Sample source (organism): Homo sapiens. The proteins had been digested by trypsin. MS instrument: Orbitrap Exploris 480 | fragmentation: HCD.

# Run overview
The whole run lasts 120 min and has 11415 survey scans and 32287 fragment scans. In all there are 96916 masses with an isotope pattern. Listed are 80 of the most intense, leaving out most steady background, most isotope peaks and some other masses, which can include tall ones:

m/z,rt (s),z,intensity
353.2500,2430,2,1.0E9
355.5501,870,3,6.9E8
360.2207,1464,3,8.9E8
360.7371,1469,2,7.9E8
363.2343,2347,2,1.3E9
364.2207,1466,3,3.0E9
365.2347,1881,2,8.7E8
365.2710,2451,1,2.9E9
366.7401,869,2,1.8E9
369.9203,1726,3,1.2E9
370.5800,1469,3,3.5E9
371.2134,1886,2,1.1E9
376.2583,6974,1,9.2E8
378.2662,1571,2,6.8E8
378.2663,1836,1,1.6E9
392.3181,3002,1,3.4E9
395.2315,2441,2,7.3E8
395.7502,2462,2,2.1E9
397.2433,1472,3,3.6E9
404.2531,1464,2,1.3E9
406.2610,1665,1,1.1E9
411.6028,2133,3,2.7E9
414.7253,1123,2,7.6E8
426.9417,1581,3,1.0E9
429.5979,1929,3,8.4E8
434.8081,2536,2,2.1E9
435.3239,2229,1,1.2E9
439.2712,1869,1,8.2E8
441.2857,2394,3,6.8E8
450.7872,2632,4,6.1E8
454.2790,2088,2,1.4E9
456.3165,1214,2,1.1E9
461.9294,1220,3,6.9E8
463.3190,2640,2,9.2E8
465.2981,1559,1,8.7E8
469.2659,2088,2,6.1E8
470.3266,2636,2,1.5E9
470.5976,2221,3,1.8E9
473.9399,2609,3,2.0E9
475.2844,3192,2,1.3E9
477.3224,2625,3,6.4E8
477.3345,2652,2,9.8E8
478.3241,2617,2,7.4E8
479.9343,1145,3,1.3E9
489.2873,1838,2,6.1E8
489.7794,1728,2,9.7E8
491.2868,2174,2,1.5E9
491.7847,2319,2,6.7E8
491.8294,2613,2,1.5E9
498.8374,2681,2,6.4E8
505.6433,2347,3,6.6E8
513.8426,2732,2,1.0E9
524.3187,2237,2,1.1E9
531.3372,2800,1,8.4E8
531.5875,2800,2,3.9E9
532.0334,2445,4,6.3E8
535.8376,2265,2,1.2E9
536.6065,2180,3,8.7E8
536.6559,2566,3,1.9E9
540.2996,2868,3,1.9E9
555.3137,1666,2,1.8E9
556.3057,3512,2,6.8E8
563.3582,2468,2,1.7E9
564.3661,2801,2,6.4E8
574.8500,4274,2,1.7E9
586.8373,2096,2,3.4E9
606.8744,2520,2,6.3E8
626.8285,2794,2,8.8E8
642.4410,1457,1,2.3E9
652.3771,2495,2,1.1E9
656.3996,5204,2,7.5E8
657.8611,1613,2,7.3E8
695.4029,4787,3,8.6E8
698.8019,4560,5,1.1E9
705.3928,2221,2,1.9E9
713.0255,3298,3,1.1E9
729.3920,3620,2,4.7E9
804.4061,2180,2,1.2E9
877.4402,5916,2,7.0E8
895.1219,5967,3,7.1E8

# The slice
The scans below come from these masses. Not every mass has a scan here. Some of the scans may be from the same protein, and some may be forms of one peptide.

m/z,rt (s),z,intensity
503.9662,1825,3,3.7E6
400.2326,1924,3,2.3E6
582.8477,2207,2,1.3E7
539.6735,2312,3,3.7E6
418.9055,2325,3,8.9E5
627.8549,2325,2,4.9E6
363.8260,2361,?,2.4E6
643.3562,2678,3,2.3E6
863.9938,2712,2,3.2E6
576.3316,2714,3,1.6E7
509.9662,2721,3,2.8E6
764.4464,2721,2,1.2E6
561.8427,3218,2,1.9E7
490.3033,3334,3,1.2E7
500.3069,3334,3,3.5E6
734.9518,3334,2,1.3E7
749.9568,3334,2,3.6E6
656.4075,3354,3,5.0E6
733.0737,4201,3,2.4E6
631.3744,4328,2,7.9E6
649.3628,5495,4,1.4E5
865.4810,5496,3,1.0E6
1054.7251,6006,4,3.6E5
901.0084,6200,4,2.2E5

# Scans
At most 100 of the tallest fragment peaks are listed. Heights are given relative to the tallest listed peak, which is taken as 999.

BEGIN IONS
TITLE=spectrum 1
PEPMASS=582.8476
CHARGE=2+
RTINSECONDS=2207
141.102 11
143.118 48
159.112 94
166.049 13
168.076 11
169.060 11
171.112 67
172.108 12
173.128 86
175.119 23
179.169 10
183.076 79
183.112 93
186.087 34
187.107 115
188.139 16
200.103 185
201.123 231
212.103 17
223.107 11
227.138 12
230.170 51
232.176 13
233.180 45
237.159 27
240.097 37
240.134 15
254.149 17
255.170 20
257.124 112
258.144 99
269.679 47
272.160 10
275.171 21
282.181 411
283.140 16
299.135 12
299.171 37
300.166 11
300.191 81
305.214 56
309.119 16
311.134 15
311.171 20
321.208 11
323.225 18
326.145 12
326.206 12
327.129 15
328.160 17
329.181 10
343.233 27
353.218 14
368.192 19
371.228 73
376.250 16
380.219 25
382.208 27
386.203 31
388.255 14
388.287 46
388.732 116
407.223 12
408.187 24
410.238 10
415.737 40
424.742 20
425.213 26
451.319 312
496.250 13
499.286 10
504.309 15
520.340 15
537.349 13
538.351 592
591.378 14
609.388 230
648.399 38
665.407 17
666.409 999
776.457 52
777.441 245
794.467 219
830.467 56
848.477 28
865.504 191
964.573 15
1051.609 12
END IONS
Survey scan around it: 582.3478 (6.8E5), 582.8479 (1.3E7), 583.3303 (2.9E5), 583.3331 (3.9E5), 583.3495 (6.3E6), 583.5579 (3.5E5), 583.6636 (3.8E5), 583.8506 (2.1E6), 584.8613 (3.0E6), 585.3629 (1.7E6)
Call: ISVAQGASK[+304.2071]
Confidence: very strong, 99%
Could also be: none close
Source protein: IgGFc-binding protein (FCGBP, Q9Y6R7)
Peak annotations: [(143.118, "int. VA-CO"), (159.112, "int. SV-CO"), (171.112, "int. VA"), (172.108, "int. AQ-CO"), (173.128, "a2"), (183.112, "b2-H2O"), (186.087, "int. QG"), (187.107, "int. SV"), (200.103, "int. AQ"), (201.123, "b2"), (240.134, "int. SVA-H2O"), (257.124, "int. AQG"), (258.144, "int. SVA"), (282.181, "b3-H2O"), (299.171, "int. VAQ"), (300.191, "b3"), (305.214, "cleaved tag"), (328.160, "int. AQGA"), (343.233, "a4"), (353.218, "b4-H2O"), (371.228, "b4"), (386.203, "int. SVAQ"), (388.732, "y5-H2O++"), (424.742, "y6-NH3++"), (451.319, "y1"), (499.286, "b5"), (520.340, "y2-H2O"), (538.351, "y2"), (591.378, "y3-H2O"), (609.388, "y3"), (648.399, "y4-H2O"), (666.409, "y4"), (776.457, "y5-H2O"), (777.441, "y5-NH3"), (794.467, "y5"), (848.477, "y6-NH3"), (865.504, "y6"), (964.573, "y7"), (1051.609, "y8")]

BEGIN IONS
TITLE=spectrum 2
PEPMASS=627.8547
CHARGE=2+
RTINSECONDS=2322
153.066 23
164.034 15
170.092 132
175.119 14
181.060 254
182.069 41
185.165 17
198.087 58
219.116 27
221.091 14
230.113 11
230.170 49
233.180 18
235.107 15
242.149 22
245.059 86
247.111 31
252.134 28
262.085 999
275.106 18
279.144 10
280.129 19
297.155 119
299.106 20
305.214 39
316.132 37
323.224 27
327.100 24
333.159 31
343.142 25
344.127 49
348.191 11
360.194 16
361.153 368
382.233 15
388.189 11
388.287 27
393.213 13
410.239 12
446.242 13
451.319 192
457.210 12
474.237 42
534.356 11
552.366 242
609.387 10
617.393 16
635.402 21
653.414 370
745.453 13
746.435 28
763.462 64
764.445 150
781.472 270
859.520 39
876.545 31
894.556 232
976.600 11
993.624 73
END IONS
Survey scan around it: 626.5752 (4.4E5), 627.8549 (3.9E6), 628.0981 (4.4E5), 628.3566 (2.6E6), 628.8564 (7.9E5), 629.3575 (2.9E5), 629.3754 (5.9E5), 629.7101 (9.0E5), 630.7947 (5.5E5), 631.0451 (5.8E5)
Call: NM[+15.9949]VLQTTK[+304.2071]
Confidence: very strong, 99%
Could also be: none close
Source protein: IgGFc-binding protein (FCGBP, Q9Y6R7)
Peak annotations: [(198.087, "b2-CH4SO"), (219.116, "int. M[+15.9949]V-CO"), (230.113, "int. QT"), (242.149, "int. LQ"), (245.059, "b2-NH3"), (247.111, "int. M[+15.9949]V"), (262.085, "b2"), (297.155, "b3-CH4SO"), (305.214, "cleaved tag"), (333.159, "a3"), (343.142, "b3-H2O"), (344.127, "b3-NH3"), (360.194, "int. M[+15.9949]VL"), (361.153, "b3"), (382.233, "y4-H2O++"), (410.239, "b4-CH4SO"), (446.242, "a4"), (451.319, "y1"), (457.210, "b4-NH3"), (474.237, "b4"), (534.356, "y2-H2O"), (552.366, "y2"), (635.402, "y3-H2O"), (653.414, "y3"), (763.462, "y4-H2O"), (764.445, "y4-NH3"), (781.472, "y4"), (876.545, "y5-H2O"), (894.556, "y5"), (976.600, "y6-NH3"), (993.624, "y6")]

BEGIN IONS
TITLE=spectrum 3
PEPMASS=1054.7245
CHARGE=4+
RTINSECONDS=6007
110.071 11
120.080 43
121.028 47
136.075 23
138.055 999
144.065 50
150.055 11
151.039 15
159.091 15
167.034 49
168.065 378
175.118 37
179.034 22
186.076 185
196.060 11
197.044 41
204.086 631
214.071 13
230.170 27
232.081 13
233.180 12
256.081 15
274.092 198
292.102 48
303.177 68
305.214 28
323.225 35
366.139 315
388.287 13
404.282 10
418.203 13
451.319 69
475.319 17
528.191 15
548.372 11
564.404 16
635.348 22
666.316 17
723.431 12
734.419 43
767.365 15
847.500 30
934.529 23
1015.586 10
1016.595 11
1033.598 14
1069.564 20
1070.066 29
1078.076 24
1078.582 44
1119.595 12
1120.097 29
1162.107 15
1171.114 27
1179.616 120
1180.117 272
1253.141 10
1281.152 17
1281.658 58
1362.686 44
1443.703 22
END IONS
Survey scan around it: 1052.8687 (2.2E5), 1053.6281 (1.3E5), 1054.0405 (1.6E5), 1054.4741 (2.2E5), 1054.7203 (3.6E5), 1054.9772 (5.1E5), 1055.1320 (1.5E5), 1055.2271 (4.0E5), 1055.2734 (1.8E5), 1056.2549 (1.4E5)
Call: [+304.2071]-GLC[+57.0215]VLSVGANLTTFDGAR with an N-glycan of about 2061 Da, composition not settled
Confidence: strong, 90%
Could also be: none close
Source protein: IgGFc-binding protein (FCGBP, Q9Y6R7)
Peak annotations: [(120.080, "imm. F"), (138.055, "HexNAc fragment"), (144.065, "HexNAc fragment"), (168.065, "HexNAc-2H2O"), (175.118, "y1"), (186.076, "HexNAc-H2O"), (204.086, "HexNAc"), (303.177, "y3"), (305.214, "cleaved tag"), (366.139, "HexHexNAc"), (418.203, "y4"), (475.319, "b2"), (528.191, "Hex2HexNAc"), (635.348, "b3"), (666.316, "y6"), (734.419, "b4"), (767.365, "y7"), (847.500, "b5"), (934.529, "b6"), (1015.586, "b7-H2O"), (1016.595, "b7-H2O iso1"), (1033.598, "b7"), (1078.076, "Y0++"), (1078.582, "Y0++ iso1"), (1179.616, "Y1++"), (1180.117, "Y1++ iso1"), (1281.152, "Y2++")]

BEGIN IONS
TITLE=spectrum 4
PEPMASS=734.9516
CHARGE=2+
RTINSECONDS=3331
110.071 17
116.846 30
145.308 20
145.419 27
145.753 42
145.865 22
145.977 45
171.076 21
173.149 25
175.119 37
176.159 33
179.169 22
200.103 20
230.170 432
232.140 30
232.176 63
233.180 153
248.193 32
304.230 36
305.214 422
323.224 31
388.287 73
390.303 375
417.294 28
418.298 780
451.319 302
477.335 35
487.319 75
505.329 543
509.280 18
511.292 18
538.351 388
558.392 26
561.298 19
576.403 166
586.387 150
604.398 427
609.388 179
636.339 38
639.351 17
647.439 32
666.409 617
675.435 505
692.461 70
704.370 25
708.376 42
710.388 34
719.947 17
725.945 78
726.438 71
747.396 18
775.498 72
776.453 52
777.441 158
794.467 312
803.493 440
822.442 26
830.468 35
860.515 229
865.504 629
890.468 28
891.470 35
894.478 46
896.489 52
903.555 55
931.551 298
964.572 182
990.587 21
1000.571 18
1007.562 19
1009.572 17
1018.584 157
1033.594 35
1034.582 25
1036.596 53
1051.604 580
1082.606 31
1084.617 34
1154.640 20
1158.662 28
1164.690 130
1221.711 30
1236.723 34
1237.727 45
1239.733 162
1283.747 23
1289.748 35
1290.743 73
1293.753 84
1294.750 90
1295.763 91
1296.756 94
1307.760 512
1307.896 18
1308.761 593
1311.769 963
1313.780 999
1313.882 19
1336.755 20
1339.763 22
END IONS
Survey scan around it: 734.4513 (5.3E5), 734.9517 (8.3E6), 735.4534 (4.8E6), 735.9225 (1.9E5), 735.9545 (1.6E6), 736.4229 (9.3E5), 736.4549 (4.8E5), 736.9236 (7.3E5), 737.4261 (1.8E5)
Relative to scan 1, the neutral mass is about 304.21 Da heavier. Shared peaks include that scan's y1, y2, y3, y4, y5, y6, y7 and y8. Shifted by that mass: scan 1's b2 to 505.329, b3 to 604.398, b4 to 675.435, b5 to 803.493.
Call: [+304.2071]-ISVAQGASK[+304.2071]
Confidence: very strong, 99%
Could also be: none close
Source protein: IgGFc-binding protein (FCGBP, Q9Y6R7)
Peak annotations: [(200.103, "int. AQ"), (305.214, "cleaved tag"), (390.303, "a1"), (418.298, "b1"), (451.319, "y1"), (477.335, "a2"), (487.319, "b2-H2O"), (505.329, "b2"), (538.351, "y2"), (576.403, "a3"), (586.387, "b3-H2O"), (604.398, "b3"), (609.388, "y3"), (647.439, "a4"), (666.409, "y4"), (675.435, "b4"), (725.945, "p-H2O++"), (726.438, "p-NH3++"), (775.498, "a5"), (776.453, "y5-H2O"), (777.441, "y5-NH3"), (794.467, "y5"), (803.493, "b5"), (860.515, "b6"), (865.504, "y6"), (903.555, "a7"), (931.551, "b7"), (964.572, "y7"), (990.587, "a8"), (1000.571, "b8-H2O"), (1018.584, "b8"), (1033.594, "y8-H2O"), (1034.582, "y8-NH3"), (1051.604, "y8")]

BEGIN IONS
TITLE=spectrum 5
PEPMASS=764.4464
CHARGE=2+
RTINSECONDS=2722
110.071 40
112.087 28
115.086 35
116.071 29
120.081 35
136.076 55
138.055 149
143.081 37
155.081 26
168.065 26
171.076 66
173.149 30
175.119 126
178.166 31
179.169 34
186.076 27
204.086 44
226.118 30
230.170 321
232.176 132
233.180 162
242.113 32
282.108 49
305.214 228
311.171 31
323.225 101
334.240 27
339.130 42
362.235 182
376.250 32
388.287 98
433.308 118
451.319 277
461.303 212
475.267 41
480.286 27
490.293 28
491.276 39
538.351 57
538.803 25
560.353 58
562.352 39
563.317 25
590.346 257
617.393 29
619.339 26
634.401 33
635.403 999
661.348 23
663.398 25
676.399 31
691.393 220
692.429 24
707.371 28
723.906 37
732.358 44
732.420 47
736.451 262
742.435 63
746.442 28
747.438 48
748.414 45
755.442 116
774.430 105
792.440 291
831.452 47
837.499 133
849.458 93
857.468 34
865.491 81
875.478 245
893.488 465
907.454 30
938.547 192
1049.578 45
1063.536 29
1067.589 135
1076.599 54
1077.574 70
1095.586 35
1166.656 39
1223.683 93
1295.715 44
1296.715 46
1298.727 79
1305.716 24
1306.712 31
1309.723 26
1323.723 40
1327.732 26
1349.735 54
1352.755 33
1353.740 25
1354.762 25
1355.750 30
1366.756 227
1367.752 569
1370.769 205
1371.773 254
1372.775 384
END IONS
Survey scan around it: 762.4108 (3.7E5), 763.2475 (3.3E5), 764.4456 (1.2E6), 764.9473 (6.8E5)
Call: [+304.2071]-GVETTTPSK[+304.2071]
Confidence: very strong, 99%
Could also be: none close
Source protein: Immunoglobulin lambda constant 2 (IGLC2, P0DOY2) (or a close relative)
Peak annotations: [(305.214, "cleaved tag"), (334.240, "a1"), (362.235, "b1"), (433.308, "a2"), (451.319, "y1"), (461.303, "b2"), (538.351, "y2"), (562.352, "a3"), (590.346, "b3"), (617.393, "y3-H2O"), (635.403, "y3"), (663.398, "a4"), (691.393, "b4"), (736.451, "y4"), (755.442, "p-H2O++"), (774.430, "b5-H2O"), (792.440, "b5"), (837.499, "y5"), (865.491, "a6"), (875.478, "b6-H2O"), (893.488, "b6"), (938.547, "y6"), (1049.578, "y7-H2O"), (1067.589, "y7"), (1077.574, "b8"), (1166.656, "y8")]

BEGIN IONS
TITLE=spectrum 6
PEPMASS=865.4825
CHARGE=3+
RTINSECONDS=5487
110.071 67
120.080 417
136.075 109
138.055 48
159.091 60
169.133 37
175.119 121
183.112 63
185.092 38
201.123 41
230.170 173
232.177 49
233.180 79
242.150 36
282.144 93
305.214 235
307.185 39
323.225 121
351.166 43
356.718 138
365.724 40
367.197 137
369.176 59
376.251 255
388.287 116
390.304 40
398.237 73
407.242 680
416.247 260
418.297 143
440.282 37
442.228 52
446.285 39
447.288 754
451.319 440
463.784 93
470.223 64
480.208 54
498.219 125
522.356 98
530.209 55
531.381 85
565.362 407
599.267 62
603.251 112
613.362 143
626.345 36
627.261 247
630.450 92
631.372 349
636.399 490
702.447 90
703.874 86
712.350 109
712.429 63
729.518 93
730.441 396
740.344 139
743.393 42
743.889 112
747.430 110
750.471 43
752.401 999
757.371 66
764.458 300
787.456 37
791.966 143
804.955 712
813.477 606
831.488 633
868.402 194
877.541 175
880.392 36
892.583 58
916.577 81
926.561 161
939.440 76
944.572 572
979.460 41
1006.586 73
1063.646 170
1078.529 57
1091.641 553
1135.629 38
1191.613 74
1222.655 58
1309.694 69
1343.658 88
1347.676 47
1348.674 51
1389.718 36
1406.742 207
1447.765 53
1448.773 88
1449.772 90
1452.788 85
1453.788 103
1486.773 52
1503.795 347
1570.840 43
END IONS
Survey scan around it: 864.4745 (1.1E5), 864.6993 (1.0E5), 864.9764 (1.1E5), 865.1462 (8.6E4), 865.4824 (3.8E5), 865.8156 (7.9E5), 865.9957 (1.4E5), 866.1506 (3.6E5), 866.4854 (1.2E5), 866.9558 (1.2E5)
Call: [+304.2071]-AAPSVTLFPPSSEELQANK[+304.2071]
Confidence: very strong, 99%
Could also be: none close
Source protein: Immunoglobulin lambda constant 2 (IGLC2, P0DOY2) (or a close relative)
Peak annotations: [(120.080, "imm. F"), (183.112, "int. VT-H2O"), (185.092, "int. PS"), (201.123, "int. VT"), (242.150, "int. LQ"), (282.144, "int. PPS"), (305.214, "cleaved tag"), (369.176, "int. PPSS"), (376.251, "b1"), (442.228, "int. ELQA"), (447.288, "b2"), (451.319, "y1"), (498.219, "int. PPSSE"), (530.209, "int. PSSEE"), (565.362, "y2"), (613.362, "b4-H2O"), (627.261, "int. PPSSEE"), (631.372, "b4"), (636.399, "y3"), (702.447, "a5"), (703.874, "y10++"), (712.429, "b5-H2O"), (730.441, "b5"), (743.393, "y11-H2O++"), (743.889, "y11-NH3++"), (747.430, "y4-NH3"), (752.401, "y11++"), (764.458, "y4"), (813.477, "b6-H2O"), (831.488, "b6"), (877.541, "y5"), (916.577, "a7"), (926.561, "b7-H2O"), (944.572, "b7"), (1006.586, "y6"), (1063.646, "a8"), (1091.641, "b8"), (1135.629, "y7"), (1222.655, "y8"), (1309.694, "y9"), (1389.718, "y10-NH3"), (1406.742, "y10"), (1486.773, "y11-NH3"), (1503.795, "y11"), (1570.840, "b13-H2O")]

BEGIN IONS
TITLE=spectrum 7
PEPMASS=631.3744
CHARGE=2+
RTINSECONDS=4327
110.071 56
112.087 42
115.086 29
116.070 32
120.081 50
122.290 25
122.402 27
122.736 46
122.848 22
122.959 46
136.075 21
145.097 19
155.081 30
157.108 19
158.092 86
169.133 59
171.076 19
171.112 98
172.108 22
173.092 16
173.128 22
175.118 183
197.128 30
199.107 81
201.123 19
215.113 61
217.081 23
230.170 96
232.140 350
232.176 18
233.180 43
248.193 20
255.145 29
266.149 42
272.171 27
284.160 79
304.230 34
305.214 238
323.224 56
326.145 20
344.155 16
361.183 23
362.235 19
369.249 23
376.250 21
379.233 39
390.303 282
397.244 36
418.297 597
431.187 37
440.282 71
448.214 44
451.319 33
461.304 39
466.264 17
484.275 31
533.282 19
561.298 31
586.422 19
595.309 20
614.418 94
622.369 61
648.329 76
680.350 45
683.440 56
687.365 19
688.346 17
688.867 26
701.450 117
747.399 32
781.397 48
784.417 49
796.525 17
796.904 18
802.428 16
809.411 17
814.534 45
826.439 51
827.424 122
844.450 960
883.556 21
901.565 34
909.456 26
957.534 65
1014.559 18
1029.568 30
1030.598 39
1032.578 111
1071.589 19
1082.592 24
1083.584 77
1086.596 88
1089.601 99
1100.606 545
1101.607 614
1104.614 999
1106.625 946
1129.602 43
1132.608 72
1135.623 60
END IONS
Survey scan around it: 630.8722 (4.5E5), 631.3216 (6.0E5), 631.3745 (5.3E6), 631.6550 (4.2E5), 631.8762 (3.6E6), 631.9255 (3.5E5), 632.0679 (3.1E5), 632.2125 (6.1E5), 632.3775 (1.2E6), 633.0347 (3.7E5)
Call: [+304.2071]-LPVSLSEGR
Confidence: very strong, 99%
Could also be: none close
Source protein: IgGFc-binding protein (FCGBP, Q9Y6R7)
Peak annotations: [(112.087, "imm. R-NH3"), (157.108, "y1-H2O"), (158.092, "y1-NH3"), (175.118, "y1"), (215.113, "y2-NH3"), (232.140, "y2"), (266.149, "int. PVS-H2O"), (284.160, "int. PVS"), (305.214, "cleaved tag"), (344.155, "y3-NH3"), (361.183, "y3"), (390.303, "a1"), (397.244, "int. PVSL"), (418.297, "b1"), (431.187, "y4-NH3"), (448.214, "y4"), (484.275, "int. PVSLS"), (561.298, "y5"), (586.422, "a3"), (614.418, "b3"), (622.369, "p-H2O++"), (648.329, "y6"), (683.440, "b4-H2O"), (701.450, "b4"), (747.399, "y7"), (796.525, "b5-H2O"), (814.534, "b5"), (826.439, "y8-H2O"), (827.424, "y8-NH3"), (844.450, "y8"), (883.556, "b6-H2O"), (901.565, "b6"), (1030.598, "b7")]

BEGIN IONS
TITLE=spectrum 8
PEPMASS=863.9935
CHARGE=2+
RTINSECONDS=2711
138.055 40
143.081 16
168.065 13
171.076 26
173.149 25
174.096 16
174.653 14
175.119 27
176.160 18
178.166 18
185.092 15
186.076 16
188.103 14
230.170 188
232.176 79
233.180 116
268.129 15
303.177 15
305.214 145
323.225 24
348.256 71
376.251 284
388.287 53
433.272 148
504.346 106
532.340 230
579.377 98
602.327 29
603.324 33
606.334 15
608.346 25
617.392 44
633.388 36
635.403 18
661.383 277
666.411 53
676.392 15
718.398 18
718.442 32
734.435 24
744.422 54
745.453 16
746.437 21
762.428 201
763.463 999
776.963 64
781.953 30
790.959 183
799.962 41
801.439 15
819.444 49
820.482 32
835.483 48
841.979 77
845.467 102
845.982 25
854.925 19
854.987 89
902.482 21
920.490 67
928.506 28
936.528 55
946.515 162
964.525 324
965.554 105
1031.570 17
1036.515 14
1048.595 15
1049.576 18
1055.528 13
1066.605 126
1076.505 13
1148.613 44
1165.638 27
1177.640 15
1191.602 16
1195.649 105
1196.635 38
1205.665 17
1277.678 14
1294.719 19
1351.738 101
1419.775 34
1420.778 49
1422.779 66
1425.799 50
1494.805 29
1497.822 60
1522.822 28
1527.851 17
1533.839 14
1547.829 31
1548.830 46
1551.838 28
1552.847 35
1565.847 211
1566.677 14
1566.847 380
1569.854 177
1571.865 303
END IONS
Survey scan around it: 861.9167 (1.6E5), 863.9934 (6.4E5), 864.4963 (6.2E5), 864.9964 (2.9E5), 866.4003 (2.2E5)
Call: [+304.2071]-AGVETTTPSK[+304.2071]Q
Confidence: very strong, 99%
Could also be: none close
Source protein: Immunoglobulin lambda constant 2 (IGLC2, P0DOY2) (or a close relative)
Peak annotations: [(185.092, "int. PS"), (305.214, "cleaved tag"), (348.256, "a1"), (376.251, "b1"), (433.272, "b2"), (504.346, "a3"), (532.340, "b3"), (579.377, "y2"), (617.392, "int. PSK[+304.2071]"), (633.388, "a4"), (661.383, "b4"), (666.411, "y3"), (718.442, "int. TPSK[+304.2071]"), (734.435, "a5"), (744.422, "b5-H2O"), (745.453, "y4-H2O"), (746.437, "y4-NH3"), (762.428, "b5"), (763.463, "y4"), (781.953, "b10-H2O++"), (790.959, "b10++"), (845.467, "b6-H2O"), (854.987, "p-H2O++"), (936.528, "a7"), (946.515, "b7-H2O"), (964.525, "b7"), (965.554, "y6"), (1048.595, "y7-H2O"), (1049.576, "y7-NH3"), (1066.605, "y7"), (1148.613, "b9"), (1177.640, "y8-H2O"), (1195.649, "y8"), (1277.678, "y9-NH3"), (1294.719, "y9"), (1351.738, "y10")]

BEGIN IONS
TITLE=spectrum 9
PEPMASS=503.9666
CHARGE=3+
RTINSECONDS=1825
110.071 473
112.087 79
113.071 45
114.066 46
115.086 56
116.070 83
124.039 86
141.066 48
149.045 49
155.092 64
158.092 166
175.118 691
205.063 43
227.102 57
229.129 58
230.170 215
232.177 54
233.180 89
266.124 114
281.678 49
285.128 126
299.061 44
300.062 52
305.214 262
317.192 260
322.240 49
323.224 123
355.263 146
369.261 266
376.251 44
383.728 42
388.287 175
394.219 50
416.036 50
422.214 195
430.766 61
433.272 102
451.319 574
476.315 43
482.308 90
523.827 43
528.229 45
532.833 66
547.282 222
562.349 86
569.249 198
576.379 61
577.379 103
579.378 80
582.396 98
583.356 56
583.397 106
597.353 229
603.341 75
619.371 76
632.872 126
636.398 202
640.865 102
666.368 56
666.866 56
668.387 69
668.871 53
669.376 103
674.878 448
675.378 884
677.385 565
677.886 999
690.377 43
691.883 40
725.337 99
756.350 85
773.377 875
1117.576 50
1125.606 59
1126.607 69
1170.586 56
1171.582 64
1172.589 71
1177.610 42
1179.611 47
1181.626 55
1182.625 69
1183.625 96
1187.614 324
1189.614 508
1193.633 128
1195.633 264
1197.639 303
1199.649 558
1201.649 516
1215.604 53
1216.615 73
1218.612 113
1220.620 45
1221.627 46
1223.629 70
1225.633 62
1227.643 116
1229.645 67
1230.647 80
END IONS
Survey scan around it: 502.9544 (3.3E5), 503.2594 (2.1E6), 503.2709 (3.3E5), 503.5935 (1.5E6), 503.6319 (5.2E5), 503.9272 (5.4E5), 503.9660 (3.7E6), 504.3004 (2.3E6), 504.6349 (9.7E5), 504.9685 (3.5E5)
Call: [+304.2071]-K[+304.2071]PETEAAR
Confidence: very strong, 99%
Could also be: none close
Source protein: WD repeat-containing protein 5 (WDR5, P61964)
Peak annotations: [(112.087, "imm. R-NH3"), (158.092, "y1-NH3"), (175.118, "y1"), (229.129, "y2-NH3"), (305.214, "cleaved tag"), (317.192, "y3"), (369.261, "b1++"), (482.308, "b3++"), (523.827, "b4-H2O++"), (528.229, "int. PETEA"), (532.833, "b4++"), (547.282, "y5"), (597.353, "b5++"), (632.872, "b6++"), (668.387, "b7++"), (756.350, "y7-NH3"), (773.377, "y7")]

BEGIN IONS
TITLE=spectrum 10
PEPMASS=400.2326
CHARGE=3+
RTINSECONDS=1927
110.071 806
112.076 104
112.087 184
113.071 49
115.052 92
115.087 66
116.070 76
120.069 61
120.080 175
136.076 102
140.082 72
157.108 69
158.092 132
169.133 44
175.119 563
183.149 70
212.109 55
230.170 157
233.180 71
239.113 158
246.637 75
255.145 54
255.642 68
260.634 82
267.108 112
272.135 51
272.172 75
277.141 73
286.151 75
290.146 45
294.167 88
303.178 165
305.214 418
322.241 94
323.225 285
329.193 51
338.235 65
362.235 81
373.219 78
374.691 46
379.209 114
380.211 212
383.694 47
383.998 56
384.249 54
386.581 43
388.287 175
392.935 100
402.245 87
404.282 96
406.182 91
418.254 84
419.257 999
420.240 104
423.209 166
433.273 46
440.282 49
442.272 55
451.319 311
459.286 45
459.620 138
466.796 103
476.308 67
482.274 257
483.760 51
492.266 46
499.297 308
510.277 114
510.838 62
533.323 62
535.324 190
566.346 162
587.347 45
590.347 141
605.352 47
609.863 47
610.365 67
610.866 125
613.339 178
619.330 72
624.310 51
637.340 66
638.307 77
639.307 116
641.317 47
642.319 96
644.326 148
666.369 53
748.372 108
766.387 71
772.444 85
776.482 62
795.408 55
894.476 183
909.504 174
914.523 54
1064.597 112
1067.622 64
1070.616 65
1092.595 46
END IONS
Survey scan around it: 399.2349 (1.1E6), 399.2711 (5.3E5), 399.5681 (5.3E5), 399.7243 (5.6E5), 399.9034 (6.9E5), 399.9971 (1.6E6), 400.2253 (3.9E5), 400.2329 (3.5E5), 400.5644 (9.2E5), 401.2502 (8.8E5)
Call: [+304.2071]-VEGVHTPR
Confidence: very strong, 99%
Could also be: none close
Source protein: Phosphofurin acidic cluster sorting protein 1 (PACS1, Q6VY07)
Peak annotations: [(110.071, "imm. H"), (112.087, "imm. R-NH3"), (157.108, "y1-H2O"), (158.092, "y1-NH3"), (175.119, "y1"), (246.637, "y4-H2O++"), (255.145, "y2-NH3"), (255.642, "y4++"), (272.172, "y2"), (305.214, "cleaved tag"), (373.219, "y3"), (404.282, "b1"), (492.266, "y4-H2O"), (510.277, "y4"), (533.323, "b2"), (590.347, "b3"), (666.369, "y6"), (795.408, "y7"), (909.504, "b6-H2O")]

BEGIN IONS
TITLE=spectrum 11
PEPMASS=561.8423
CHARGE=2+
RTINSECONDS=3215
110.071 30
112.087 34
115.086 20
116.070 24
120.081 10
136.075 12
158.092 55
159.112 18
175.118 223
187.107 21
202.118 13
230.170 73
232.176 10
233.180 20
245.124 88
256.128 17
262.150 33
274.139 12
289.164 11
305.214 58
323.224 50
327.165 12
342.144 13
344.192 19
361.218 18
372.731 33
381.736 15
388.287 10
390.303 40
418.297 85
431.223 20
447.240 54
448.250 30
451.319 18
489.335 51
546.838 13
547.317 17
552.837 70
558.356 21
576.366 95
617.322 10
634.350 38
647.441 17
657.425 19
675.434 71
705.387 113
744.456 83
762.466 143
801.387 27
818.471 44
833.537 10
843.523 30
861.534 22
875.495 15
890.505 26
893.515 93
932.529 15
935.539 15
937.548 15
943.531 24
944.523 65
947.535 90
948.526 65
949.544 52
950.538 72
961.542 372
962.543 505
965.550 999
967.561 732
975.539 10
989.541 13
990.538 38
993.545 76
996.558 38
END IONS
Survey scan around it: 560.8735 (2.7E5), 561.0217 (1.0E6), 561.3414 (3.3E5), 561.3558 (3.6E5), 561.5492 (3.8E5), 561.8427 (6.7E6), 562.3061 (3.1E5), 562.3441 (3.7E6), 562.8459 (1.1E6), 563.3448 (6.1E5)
Call: [+304.2071]-LASVSVSR
Confidence: very strong, 99%
Could also be: none close
Source protein: IgGFc-binding protein (FCGBP, Q9Y6R7)
Peak annotations: [(112.087, "imm. R-NH3"), (158.092, "y1-NH3"), (175.118, "y1"), (245.124, "y2-NH3"), (256.128, "int. SVS-H2O"), (262.150, "y2"), (274.139, "int. SVS"), (305.214, "cleaved tag"), (344.192, "y3-NH3"), (361.218, "y3"), (390.303, "a1"), (418.297, "b1"), (431.223, "y4-NH3"), (448.250, "y4"), (489.335, "b2"), (547.317, "y5"), (552.837, "p-H2O++"), (558.356, "b3-H2O"), (576.366, "b3"), (617.322, "y6-NH3"), (634.350, "y6"), (647.441, "a4"), (657.425, "b4-H2O"), (675.434, "b4"), (705.387, "y7"), (744.456, "b5-H2O"), (762.466, "b5"), (833.537, "a6"), (843.523, "b6-H2O"), (861.534, "b6")]

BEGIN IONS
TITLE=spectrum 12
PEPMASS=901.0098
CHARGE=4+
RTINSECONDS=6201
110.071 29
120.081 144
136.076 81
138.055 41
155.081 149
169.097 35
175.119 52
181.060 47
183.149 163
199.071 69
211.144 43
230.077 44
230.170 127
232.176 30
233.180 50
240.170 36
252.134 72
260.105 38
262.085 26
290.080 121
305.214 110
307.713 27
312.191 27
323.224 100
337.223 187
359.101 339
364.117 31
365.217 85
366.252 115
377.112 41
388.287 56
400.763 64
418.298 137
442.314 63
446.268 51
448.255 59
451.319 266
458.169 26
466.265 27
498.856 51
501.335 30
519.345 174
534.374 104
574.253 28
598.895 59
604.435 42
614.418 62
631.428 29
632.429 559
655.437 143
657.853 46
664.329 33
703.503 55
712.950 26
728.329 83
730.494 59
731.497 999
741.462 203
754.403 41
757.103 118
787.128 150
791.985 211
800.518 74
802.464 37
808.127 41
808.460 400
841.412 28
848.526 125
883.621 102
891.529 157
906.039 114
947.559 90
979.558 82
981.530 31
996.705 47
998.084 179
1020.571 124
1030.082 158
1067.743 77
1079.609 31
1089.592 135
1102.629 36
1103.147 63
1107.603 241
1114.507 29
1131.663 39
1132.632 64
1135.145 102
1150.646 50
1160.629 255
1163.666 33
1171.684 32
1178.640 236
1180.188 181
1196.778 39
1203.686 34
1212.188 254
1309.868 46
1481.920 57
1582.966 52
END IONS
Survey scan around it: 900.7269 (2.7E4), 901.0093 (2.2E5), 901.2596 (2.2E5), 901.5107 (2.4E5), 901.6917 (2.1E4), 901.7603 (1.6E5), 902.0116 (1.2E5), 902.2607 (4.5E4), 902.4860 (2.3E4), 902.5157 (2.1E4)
Call: [+304.2071]-LTLVC[+57.0215]ESAPGPITM[+15.9949]DLTGDLEALK[+304.2071]K[+304.2071]
Confidence: strong, 90%
Could also be: none close
Source protein: Rho GDP-dissociation inhibitor 2 (ARHGDIB, P52566)
Peak annotations: [(155.081, "int. PG"), (169.097, "int. AP"), (183.149, "int. PI-CO"), (211.144, "int. PI"), (252.134, "int. PGP"), (260.105, "int. VC[+57.0215]"), (262.085, "int. C[+57.0215]E-CO"), (290.080, "int. C[+57.0215]E"), (305.214, "cleaved tag"), (312.191, "int. PIT"), (359.101, "int. C[+57.0215]ES-H2O"), (364.117, "int. TM[+15.9949]D"), (365.217, "int. PGPI"), (377.112, "int. C[+57.0215]ES"), (418.298, "b1"), (442.314, "y2++"), (451.319, "y1"), (466.265, "int. PGPIT"), (498.856, "y3++"), (501.335, "b2-H2O"), (519.345, "b2"), (534.374, "y4++"), (574.253, "int. PITM[+15.9949]D"), (598.895, "y5++"), (604.435, "a3"), (614.418, "b3-H2O"), (632.429, "b3"), (655.437, "y6++"), (703.503, "a4"), (712.950, "y7++"), (731.497, "b4"), (741.462, "y8++"), (757.103, "y15+++"), (791.985, "y9++"), (808.460, "y17+++"), (848.526, "y10++"), (883.621, "y2"), (891.529, "b5"), (906.039, "y11++"), (947.559, "y12-CH4SO++"), (979.558, "y12++"), (996.705, "y3"), (998.084, "y13-CH4SO++"), (1020.571, "b6"), (1030.082, "y13++"), (1067.743, "y4"), (1079.609, "a7"), (1089.592, "b7-H2O"), (1103.147, "y15-CH4SO++"), (1107.603, "b7"), (1131.663, "y16-CH4SO++"), (1135.145, "y15++"), (1150.646, "a8"), (1160.629, "b8-H2O"), (1163.666, "y16++"), (1178.640, "b8"), (1180.188, "y17-CH4SO++"), (1196.778, "y5"), (1212.188, "y17++"), (1309.868, "y6"), (1481.920, "y8"), (1582.966, "y9")]

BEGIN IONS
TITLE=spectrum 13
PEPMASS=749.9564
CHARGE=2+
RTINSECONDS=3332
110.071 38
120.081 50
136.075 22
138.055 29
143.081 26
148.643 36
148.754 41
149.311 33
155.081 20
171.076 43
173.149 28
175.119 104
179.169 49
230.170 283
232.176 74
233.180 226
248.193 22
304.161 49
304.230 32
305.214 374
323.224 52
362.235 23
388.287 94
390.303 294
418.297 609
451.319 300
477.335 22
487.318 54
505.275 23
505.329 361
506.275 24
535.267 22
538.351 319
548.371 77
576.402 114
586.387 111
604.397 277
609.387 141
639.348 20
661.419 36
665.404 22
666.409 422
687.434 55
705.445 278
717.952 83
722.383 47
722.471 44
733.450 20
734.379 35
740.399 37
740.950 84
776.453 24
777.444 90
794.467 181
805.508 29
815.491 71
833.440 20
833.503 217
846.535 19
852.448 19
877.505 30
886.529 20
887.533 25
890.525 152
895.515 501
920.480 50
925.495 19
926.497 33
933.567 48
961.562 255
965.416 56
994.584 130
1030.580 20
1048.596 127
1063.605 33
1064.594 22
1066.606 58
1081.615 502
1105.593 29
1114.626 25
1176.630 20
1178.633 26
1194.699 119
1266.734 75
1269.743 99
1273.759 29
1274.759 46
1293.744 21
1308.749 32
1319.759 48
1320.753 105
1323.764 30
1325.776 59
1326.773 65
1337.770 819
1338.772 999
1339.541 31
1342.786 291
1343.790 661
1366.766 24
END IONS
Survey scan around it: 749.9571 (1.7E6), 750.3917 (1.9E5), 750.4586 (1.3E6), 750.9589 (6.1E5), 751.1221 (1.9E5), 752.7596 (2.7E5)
Call: [+304.2071]-ISVTQGASK[+304.2071]
Confidence: very strong, 99%
Could also be: none close
Source protein: IgGFc-binding protein (FCGBP, Q9Y6R7)
Peak annotations: [(305.214, "cleaved tag"), (390.303, "a1"), (418.297, "b1"), (451.319, "y1"), (477.335, "a2"), (487.318, "b2-H2O"), (505.329, "b2"), (538.351, "y2"), (576.402, "a3"), (586.387, "b3-H2O"), (604.397, "b3"), (609.387, "y3"), (666.409, "y4"), (687.434, "b4-H2O"), (705.445, "b4"), (740.950, "p-H2O++"), (776.453, "y5-H2O"), (777.444, "y5-NH3"), (794.467, "y5"), (805.508, "a5"), (815.491, "b5-H2O"), (833.503, "b5"), (877.505, "y6-H2O"), (890.525, "b6"), (895.515, "y6"), (933.567, "a7"), (961.562, "b7"), (994.584, "y7"), (1030.580, "b8-H2O"), (1048.596, "b8"), (1063.605, "y8-H2O"), (1064.594, "y8-NH3"), (1081.615, "y8")]

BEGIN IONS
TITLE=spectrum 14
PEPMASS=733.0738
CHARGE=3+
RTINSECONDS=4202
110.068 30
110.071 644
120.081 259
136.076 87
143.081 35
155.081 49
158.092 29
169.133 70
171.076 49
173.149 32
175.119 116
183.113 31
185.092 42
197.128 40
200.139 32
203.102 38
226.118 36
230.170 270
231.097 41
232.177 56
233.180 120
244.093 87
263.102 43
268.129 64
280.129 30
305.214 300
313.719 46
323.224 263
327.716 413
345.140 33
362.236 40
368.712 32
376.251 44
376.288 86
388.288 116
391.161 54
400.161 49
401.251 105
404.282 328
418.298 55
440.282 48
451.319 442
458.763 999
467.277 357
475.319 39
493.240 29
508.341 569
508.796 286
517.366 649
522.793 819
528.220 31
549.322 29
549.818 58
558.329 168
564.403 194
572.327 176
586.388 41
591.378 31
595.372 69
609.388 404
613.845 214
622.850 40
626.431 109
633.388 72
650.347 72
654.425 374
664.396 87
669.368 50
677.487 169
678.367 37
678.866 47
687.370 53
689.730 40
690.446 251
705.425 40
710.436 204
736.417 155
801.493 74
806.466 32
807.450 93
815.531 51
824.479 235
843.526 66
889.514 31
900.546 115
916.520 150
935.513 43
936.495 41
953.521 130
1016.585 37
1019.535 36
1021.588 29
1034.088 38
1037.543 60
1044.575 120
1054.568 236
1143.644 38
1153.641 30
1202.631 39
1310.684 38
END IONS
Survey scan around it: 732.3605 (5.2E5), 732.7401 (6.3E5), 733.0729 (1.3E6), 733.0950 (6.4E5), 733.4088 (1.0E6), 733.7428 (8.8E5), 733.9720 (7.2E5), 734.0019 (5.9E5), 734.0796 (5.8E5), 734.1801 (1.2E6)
Call: [+304.2071]-VLHFDQVTENTTGK[+304.2071]
Confidence: very strong, 99%
Could also be: none close
Source protein: Serpin B3 (SERPINB3, P29508)
Peak annotations: [(110.071, "imm. H"), (120.081, "imm. F"), (185.092, "int. TT-H2O"), (203.102, "int. TT"), (231.097, "int. TE"), (244.093, "int. DQ"), (263.102, "int. FD"), (305.214, "cleaved tag"), (327.716, "b3++"), (345.140, "int. TEN"), (376.288, "a1"), (391.161, "int. FDQ"), (400.161, "int. HFD"), (401.251, "b4++"), (404.282, "b1"), (451.319, "y1"), (458.763, "b5++"), (508.341, "y2"), (517.366, "b2"), (522.793, "b6++"), (528.220, "int. HFDQ"), (572.327, "b7++"), (591.378, "y3-H2O"), (609.388, "y3"), (613.845, "b8-H2O++"), (622.850, "b8++"), (626.431, "a3"), (654.425, "b3"), (678.367, "b9-H2O++"), (678.866, "b9-H2O++ iso1"), (687.370, "b9++"), (710.436, "y4"), (801.493, "b4"), (806.466, "y5-H2O"), (807.450, "y5-NH3"), (824.479, "y5"), (916.520, "b5"), (935.513, "y6-H2O"), (936.495, "y6-NH3"), (953.521, "y6"), (1016.585, "a6"), (1037.543, "y7-NH3"), (1044.575, "b6"), (1054.568, "y7"), (1143.644, "b7"), (1153.641, "y8")]

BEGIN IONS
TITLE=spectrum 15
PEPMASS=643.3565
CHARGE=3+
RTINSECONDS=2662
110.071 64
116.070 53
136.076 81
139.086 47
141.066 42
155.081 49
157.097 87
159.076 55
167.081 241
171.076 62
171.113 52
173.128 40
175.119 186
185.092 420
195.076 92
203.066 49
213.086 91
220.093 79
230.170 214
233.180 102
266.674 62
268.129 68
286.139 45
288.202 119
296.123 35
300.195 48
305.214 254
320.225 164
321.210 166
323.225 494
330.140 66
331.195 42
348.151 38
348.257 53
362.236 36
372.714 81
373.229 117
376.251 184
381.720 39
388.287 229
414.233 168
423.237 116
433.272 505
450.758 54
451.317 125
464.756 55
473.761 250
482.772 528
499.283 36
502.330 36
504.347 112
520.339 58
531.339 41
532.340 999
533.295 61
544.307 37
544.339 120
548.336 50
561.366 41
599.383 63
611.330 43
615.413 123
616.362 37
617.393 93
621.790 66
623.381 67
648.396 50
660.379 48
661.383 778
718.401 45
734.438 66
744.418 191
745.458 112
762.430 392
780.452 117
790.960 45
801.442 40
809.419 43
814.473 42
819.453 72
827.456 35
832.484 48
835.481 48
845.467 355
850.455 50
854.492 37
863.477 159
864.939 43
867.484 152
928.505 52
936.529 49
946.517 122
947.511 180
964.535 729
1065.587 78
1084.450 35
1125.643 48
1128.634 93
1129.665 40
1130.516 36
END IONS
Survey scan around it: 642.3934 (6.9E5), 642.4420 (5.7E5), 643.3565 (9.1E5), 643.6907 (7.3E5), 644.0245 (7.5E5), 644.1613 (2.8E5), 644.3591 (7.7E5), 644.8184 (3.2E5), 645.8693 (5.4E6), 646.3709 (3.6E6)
Compared with scan 8, the neutral mass is about 201.08 Da heavier. The peaks in common include that scan's b1, b2, b3, b4, b5 and b10++. Shifted by that mass: scan 8's y2 to 780.452 (y4 here), y3 to 867.484 (y5 here).
Call: [+304.2071]-AGVETTTPSK[+304.2071]QSN
Confidence: very strong, 99%
Could also be: none close
Source protein: Immunoglobulin lambda constant 2 (IGLC2, P0DOY2) (or a close relative)
Peak annotations: [(157.097, "int. GV"), (167.081, "int. PS-H2O"), (185.092, "int. PS"), (203.066, "y2-NH3"), (220.093, "y2"), (268.129, "int. GVE-H2O"), (286.139, "int. GVE"), (305.214, "cleaved tag"), (330.140, "y3-H2O"), (348.151, "y3"), (348.257, "a1"), (376.251, "b1"), (433.272, "b2"), (482.772, "y6++"), (502.330, "int. SK[+304.2071]-H2O"), (504.347, "a3"), (520.339, "int. SK[+304.2071]"), (532.340, "b3"), (533.295, "y7++"), (561.366, "int. K[+304.2071]Q"), (599.383, "int. PSK[+304.2071]-H2O"), (617.393, "int. PSK[+304.2071]"), (648.396, "int. SK[+304.2071]Q"), (661.383, "b4"), (734.438, "a5"), (744.418, "b5-H2O"), (762.430, "b5"), (780.452, "y4"), (790.960, "b10++"), (832.484, "int. PSK[+304.2071]QS"), (835.481, "a6"), (845.467, "b6-H2O"), (850.455, "y5-NH3"), (863.477, "b6"), (867.484, "y5"), (946.517, "b7-H2O"), (947.511, "y6-NH3"), (964.535, "p++"), (1065.587, "y7")]

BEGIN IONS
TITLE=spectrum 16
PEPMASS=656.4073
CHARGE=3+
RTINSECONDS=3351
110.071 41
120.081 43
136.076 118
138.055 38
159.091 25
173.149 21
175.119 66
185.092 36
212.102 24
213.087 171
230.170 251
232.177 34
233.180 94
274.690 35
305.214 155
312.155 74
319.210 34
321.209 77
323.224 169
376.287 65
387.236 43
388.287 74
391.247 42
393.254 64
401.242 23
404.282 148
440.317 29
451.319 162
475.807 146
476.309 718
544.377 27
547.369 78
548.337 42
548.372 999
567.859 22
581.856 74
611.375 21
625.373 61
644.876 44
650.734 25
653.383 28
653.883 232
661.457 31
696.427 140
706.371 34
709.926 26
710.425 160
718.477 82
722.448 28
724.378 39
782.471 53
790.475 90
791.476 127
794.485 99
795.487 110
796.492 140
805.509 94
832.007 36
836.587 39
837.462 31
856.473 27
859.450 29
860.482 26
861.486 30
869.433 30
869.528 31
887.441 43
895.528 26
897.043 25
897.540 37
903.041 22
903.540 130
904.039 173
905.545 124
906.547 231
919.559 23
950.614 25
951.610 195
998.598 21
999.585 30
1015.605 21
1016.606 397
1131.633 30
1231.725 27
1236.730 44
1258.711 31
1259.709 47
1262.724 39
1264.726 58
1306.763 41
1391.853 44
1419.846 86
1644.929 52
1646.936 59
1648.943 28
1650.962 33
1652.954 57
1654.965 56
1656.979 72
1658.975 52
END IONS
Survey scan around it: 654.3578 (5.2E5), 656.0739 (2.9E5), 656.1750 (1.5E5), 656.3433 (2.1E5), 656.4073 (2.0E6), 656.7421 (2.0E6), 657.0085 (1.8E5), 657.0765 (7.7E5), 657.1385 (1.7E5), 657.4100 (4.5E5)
Call: [+304.2071]-VK[+304.2071]DPNSGLPK[+304.2071]
Confidence: very strong, 99%
Could also be: none close
Source protein: Drebrin-like protein (DBNL, Q9UJU6)
Peak annotations: [(185.092, "int. DP-CO"), (212.102, "int. PN"), (213.087, "int. DP"), (274.690, "y2++"), (305.214, "cleaved tag"), (376.287, "a1"), (404.282, "b1"), (451.319, "y1"), (476.309, "b3++"), (548.337, "int. K[+304.2071]D"), (548.372, "y2"), (581.856, "b5++"), (625.373, "b6++"), (644.876, "b7-H2O++"), (650.734, "p-NH3+++"), (653.883, "b7++"), (661.457, "y3"), (710.425, "b8++"), (718.477, "y4"), (782.471, "y9++"), (805.509, "y5"), (836.587, "b2"), (919.559, "y6"), (951.610, "b3"), (998.598, "y7-H2O"), (999.585, "y7-NH3"), (1016.606, "y7"), (1131.633, "y8"), (1231.725, "b6-H2O"), (1306.763, "b7"), (1391.853, "a8"), (1419.846, "b8")]

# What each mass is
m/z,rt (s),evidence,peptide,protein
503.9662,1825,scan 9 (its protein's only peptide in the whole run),[+304.2071]-K[+304.2071]PETEAAR,WDR5 (rests on one peptide)
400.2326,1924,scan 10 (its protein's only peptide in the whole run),[+304.2071]-VEGVHTPR,PACS1 (rests on one peptide)
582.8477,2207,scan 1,ISVAQGASK[+304.2071],FCGBP
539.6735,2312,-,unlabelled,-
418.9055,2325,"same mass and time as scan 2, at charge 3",NM[+15.9949]VLQTTK[+304.2071],FCGBP
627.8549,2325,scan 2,NM[+15.9949]VLQTTK[+304.2071],FCGBP
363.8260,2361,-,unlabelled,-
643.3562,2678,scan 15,[+304.2071]-AGVETTTPSK[+304.2071]QSN,IGLC2 (or a close relative)
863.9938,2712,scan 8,[+304.2071]-AGVETTTPSK[+304.2071]Q,IGLC2 (or a close relative)
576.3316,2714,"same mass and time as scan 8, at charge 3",[+304.2071]-AGVETTTPSK[+304.2071]Q,IGLC2 (or a close relative)
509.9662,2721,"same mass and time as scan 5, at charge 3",[+304.2071]-GVETTTPSK[+304.2071],IGLC2 (or a close relative)
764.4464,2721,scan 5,[+304.2071]-GVETTTPSK[+304.2071],IGLC2 (or a close relative)
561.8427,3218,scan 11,[+304.2071]-LASVSVSR,FCGBP
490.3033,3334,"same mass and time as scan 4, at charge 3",[+304.2071]-ISVAQGASK[+304.2071],FCGBP
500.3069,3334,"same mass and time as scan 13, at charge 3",[+304.2071]-ISVTQGASK[+304.2071],FCGBP
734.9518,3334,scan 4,[+304.2071]-ISVAQGASK[+304.2071],FCGBP
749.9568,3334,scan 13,[+304.2071]-ISVTQGASK[+304.2071],FCGBP
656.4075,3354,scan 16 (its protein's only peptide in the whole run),[+304.2071]-VK[+304.2071]DPNSGLPK[+304.2071],DBNL (rests on one peptide)
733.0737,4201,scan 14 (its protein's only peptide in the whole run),[+304.2071]-VLHFDQVTENTTGK[+304.2071],SERPINB3 (rests on one peptide)
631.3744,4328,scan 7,[+304.2071]-LPVSLSEGR,FCGBP
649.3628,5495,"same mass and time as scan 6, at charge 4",[+304.2071]-AAPSVTLFPPSSEELQANK[+304.2071],IGLC2 (or a close relative)
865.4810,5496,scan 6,[+304.2071]-AAPSVTLFPPSSEELQANK[+304.2071],IGLC2 (or a close relative)
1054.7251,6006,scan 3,[+304.2071]-GLC[+57.0215]VLSVGANLTTFDGAR carrying about 2061 Da of N-glycan of unsettled composition,FCGBP
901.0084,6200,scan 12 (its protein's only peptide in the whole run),[+304.2071]-LTLVC[+57.0215]ESAPGPITM[+15.9949]DLTGDLEALK[+304.2071]K[+304.2071],ARHGDIB (rests on one peptide)

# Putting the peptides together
- Scans 1, 2, 3, 4, 7, 11 and 13: 6 peptides of IgGFc-binding protein (FCGBP, Q9Y6R7). These scans cover residues 559-567, 1772-1780, 4174-4182, 4951-4958, 5233-5250 and 5325-5332 of its 5405 residues.
- Scans 5, 6, 8 and 15: 4 peptides of Immunoglobulin lambda constant 2 (IGLC2, P0DOY2). These scans cover residues 5-23 and 51-63 of its 106 residues. Each could also come from a close relative.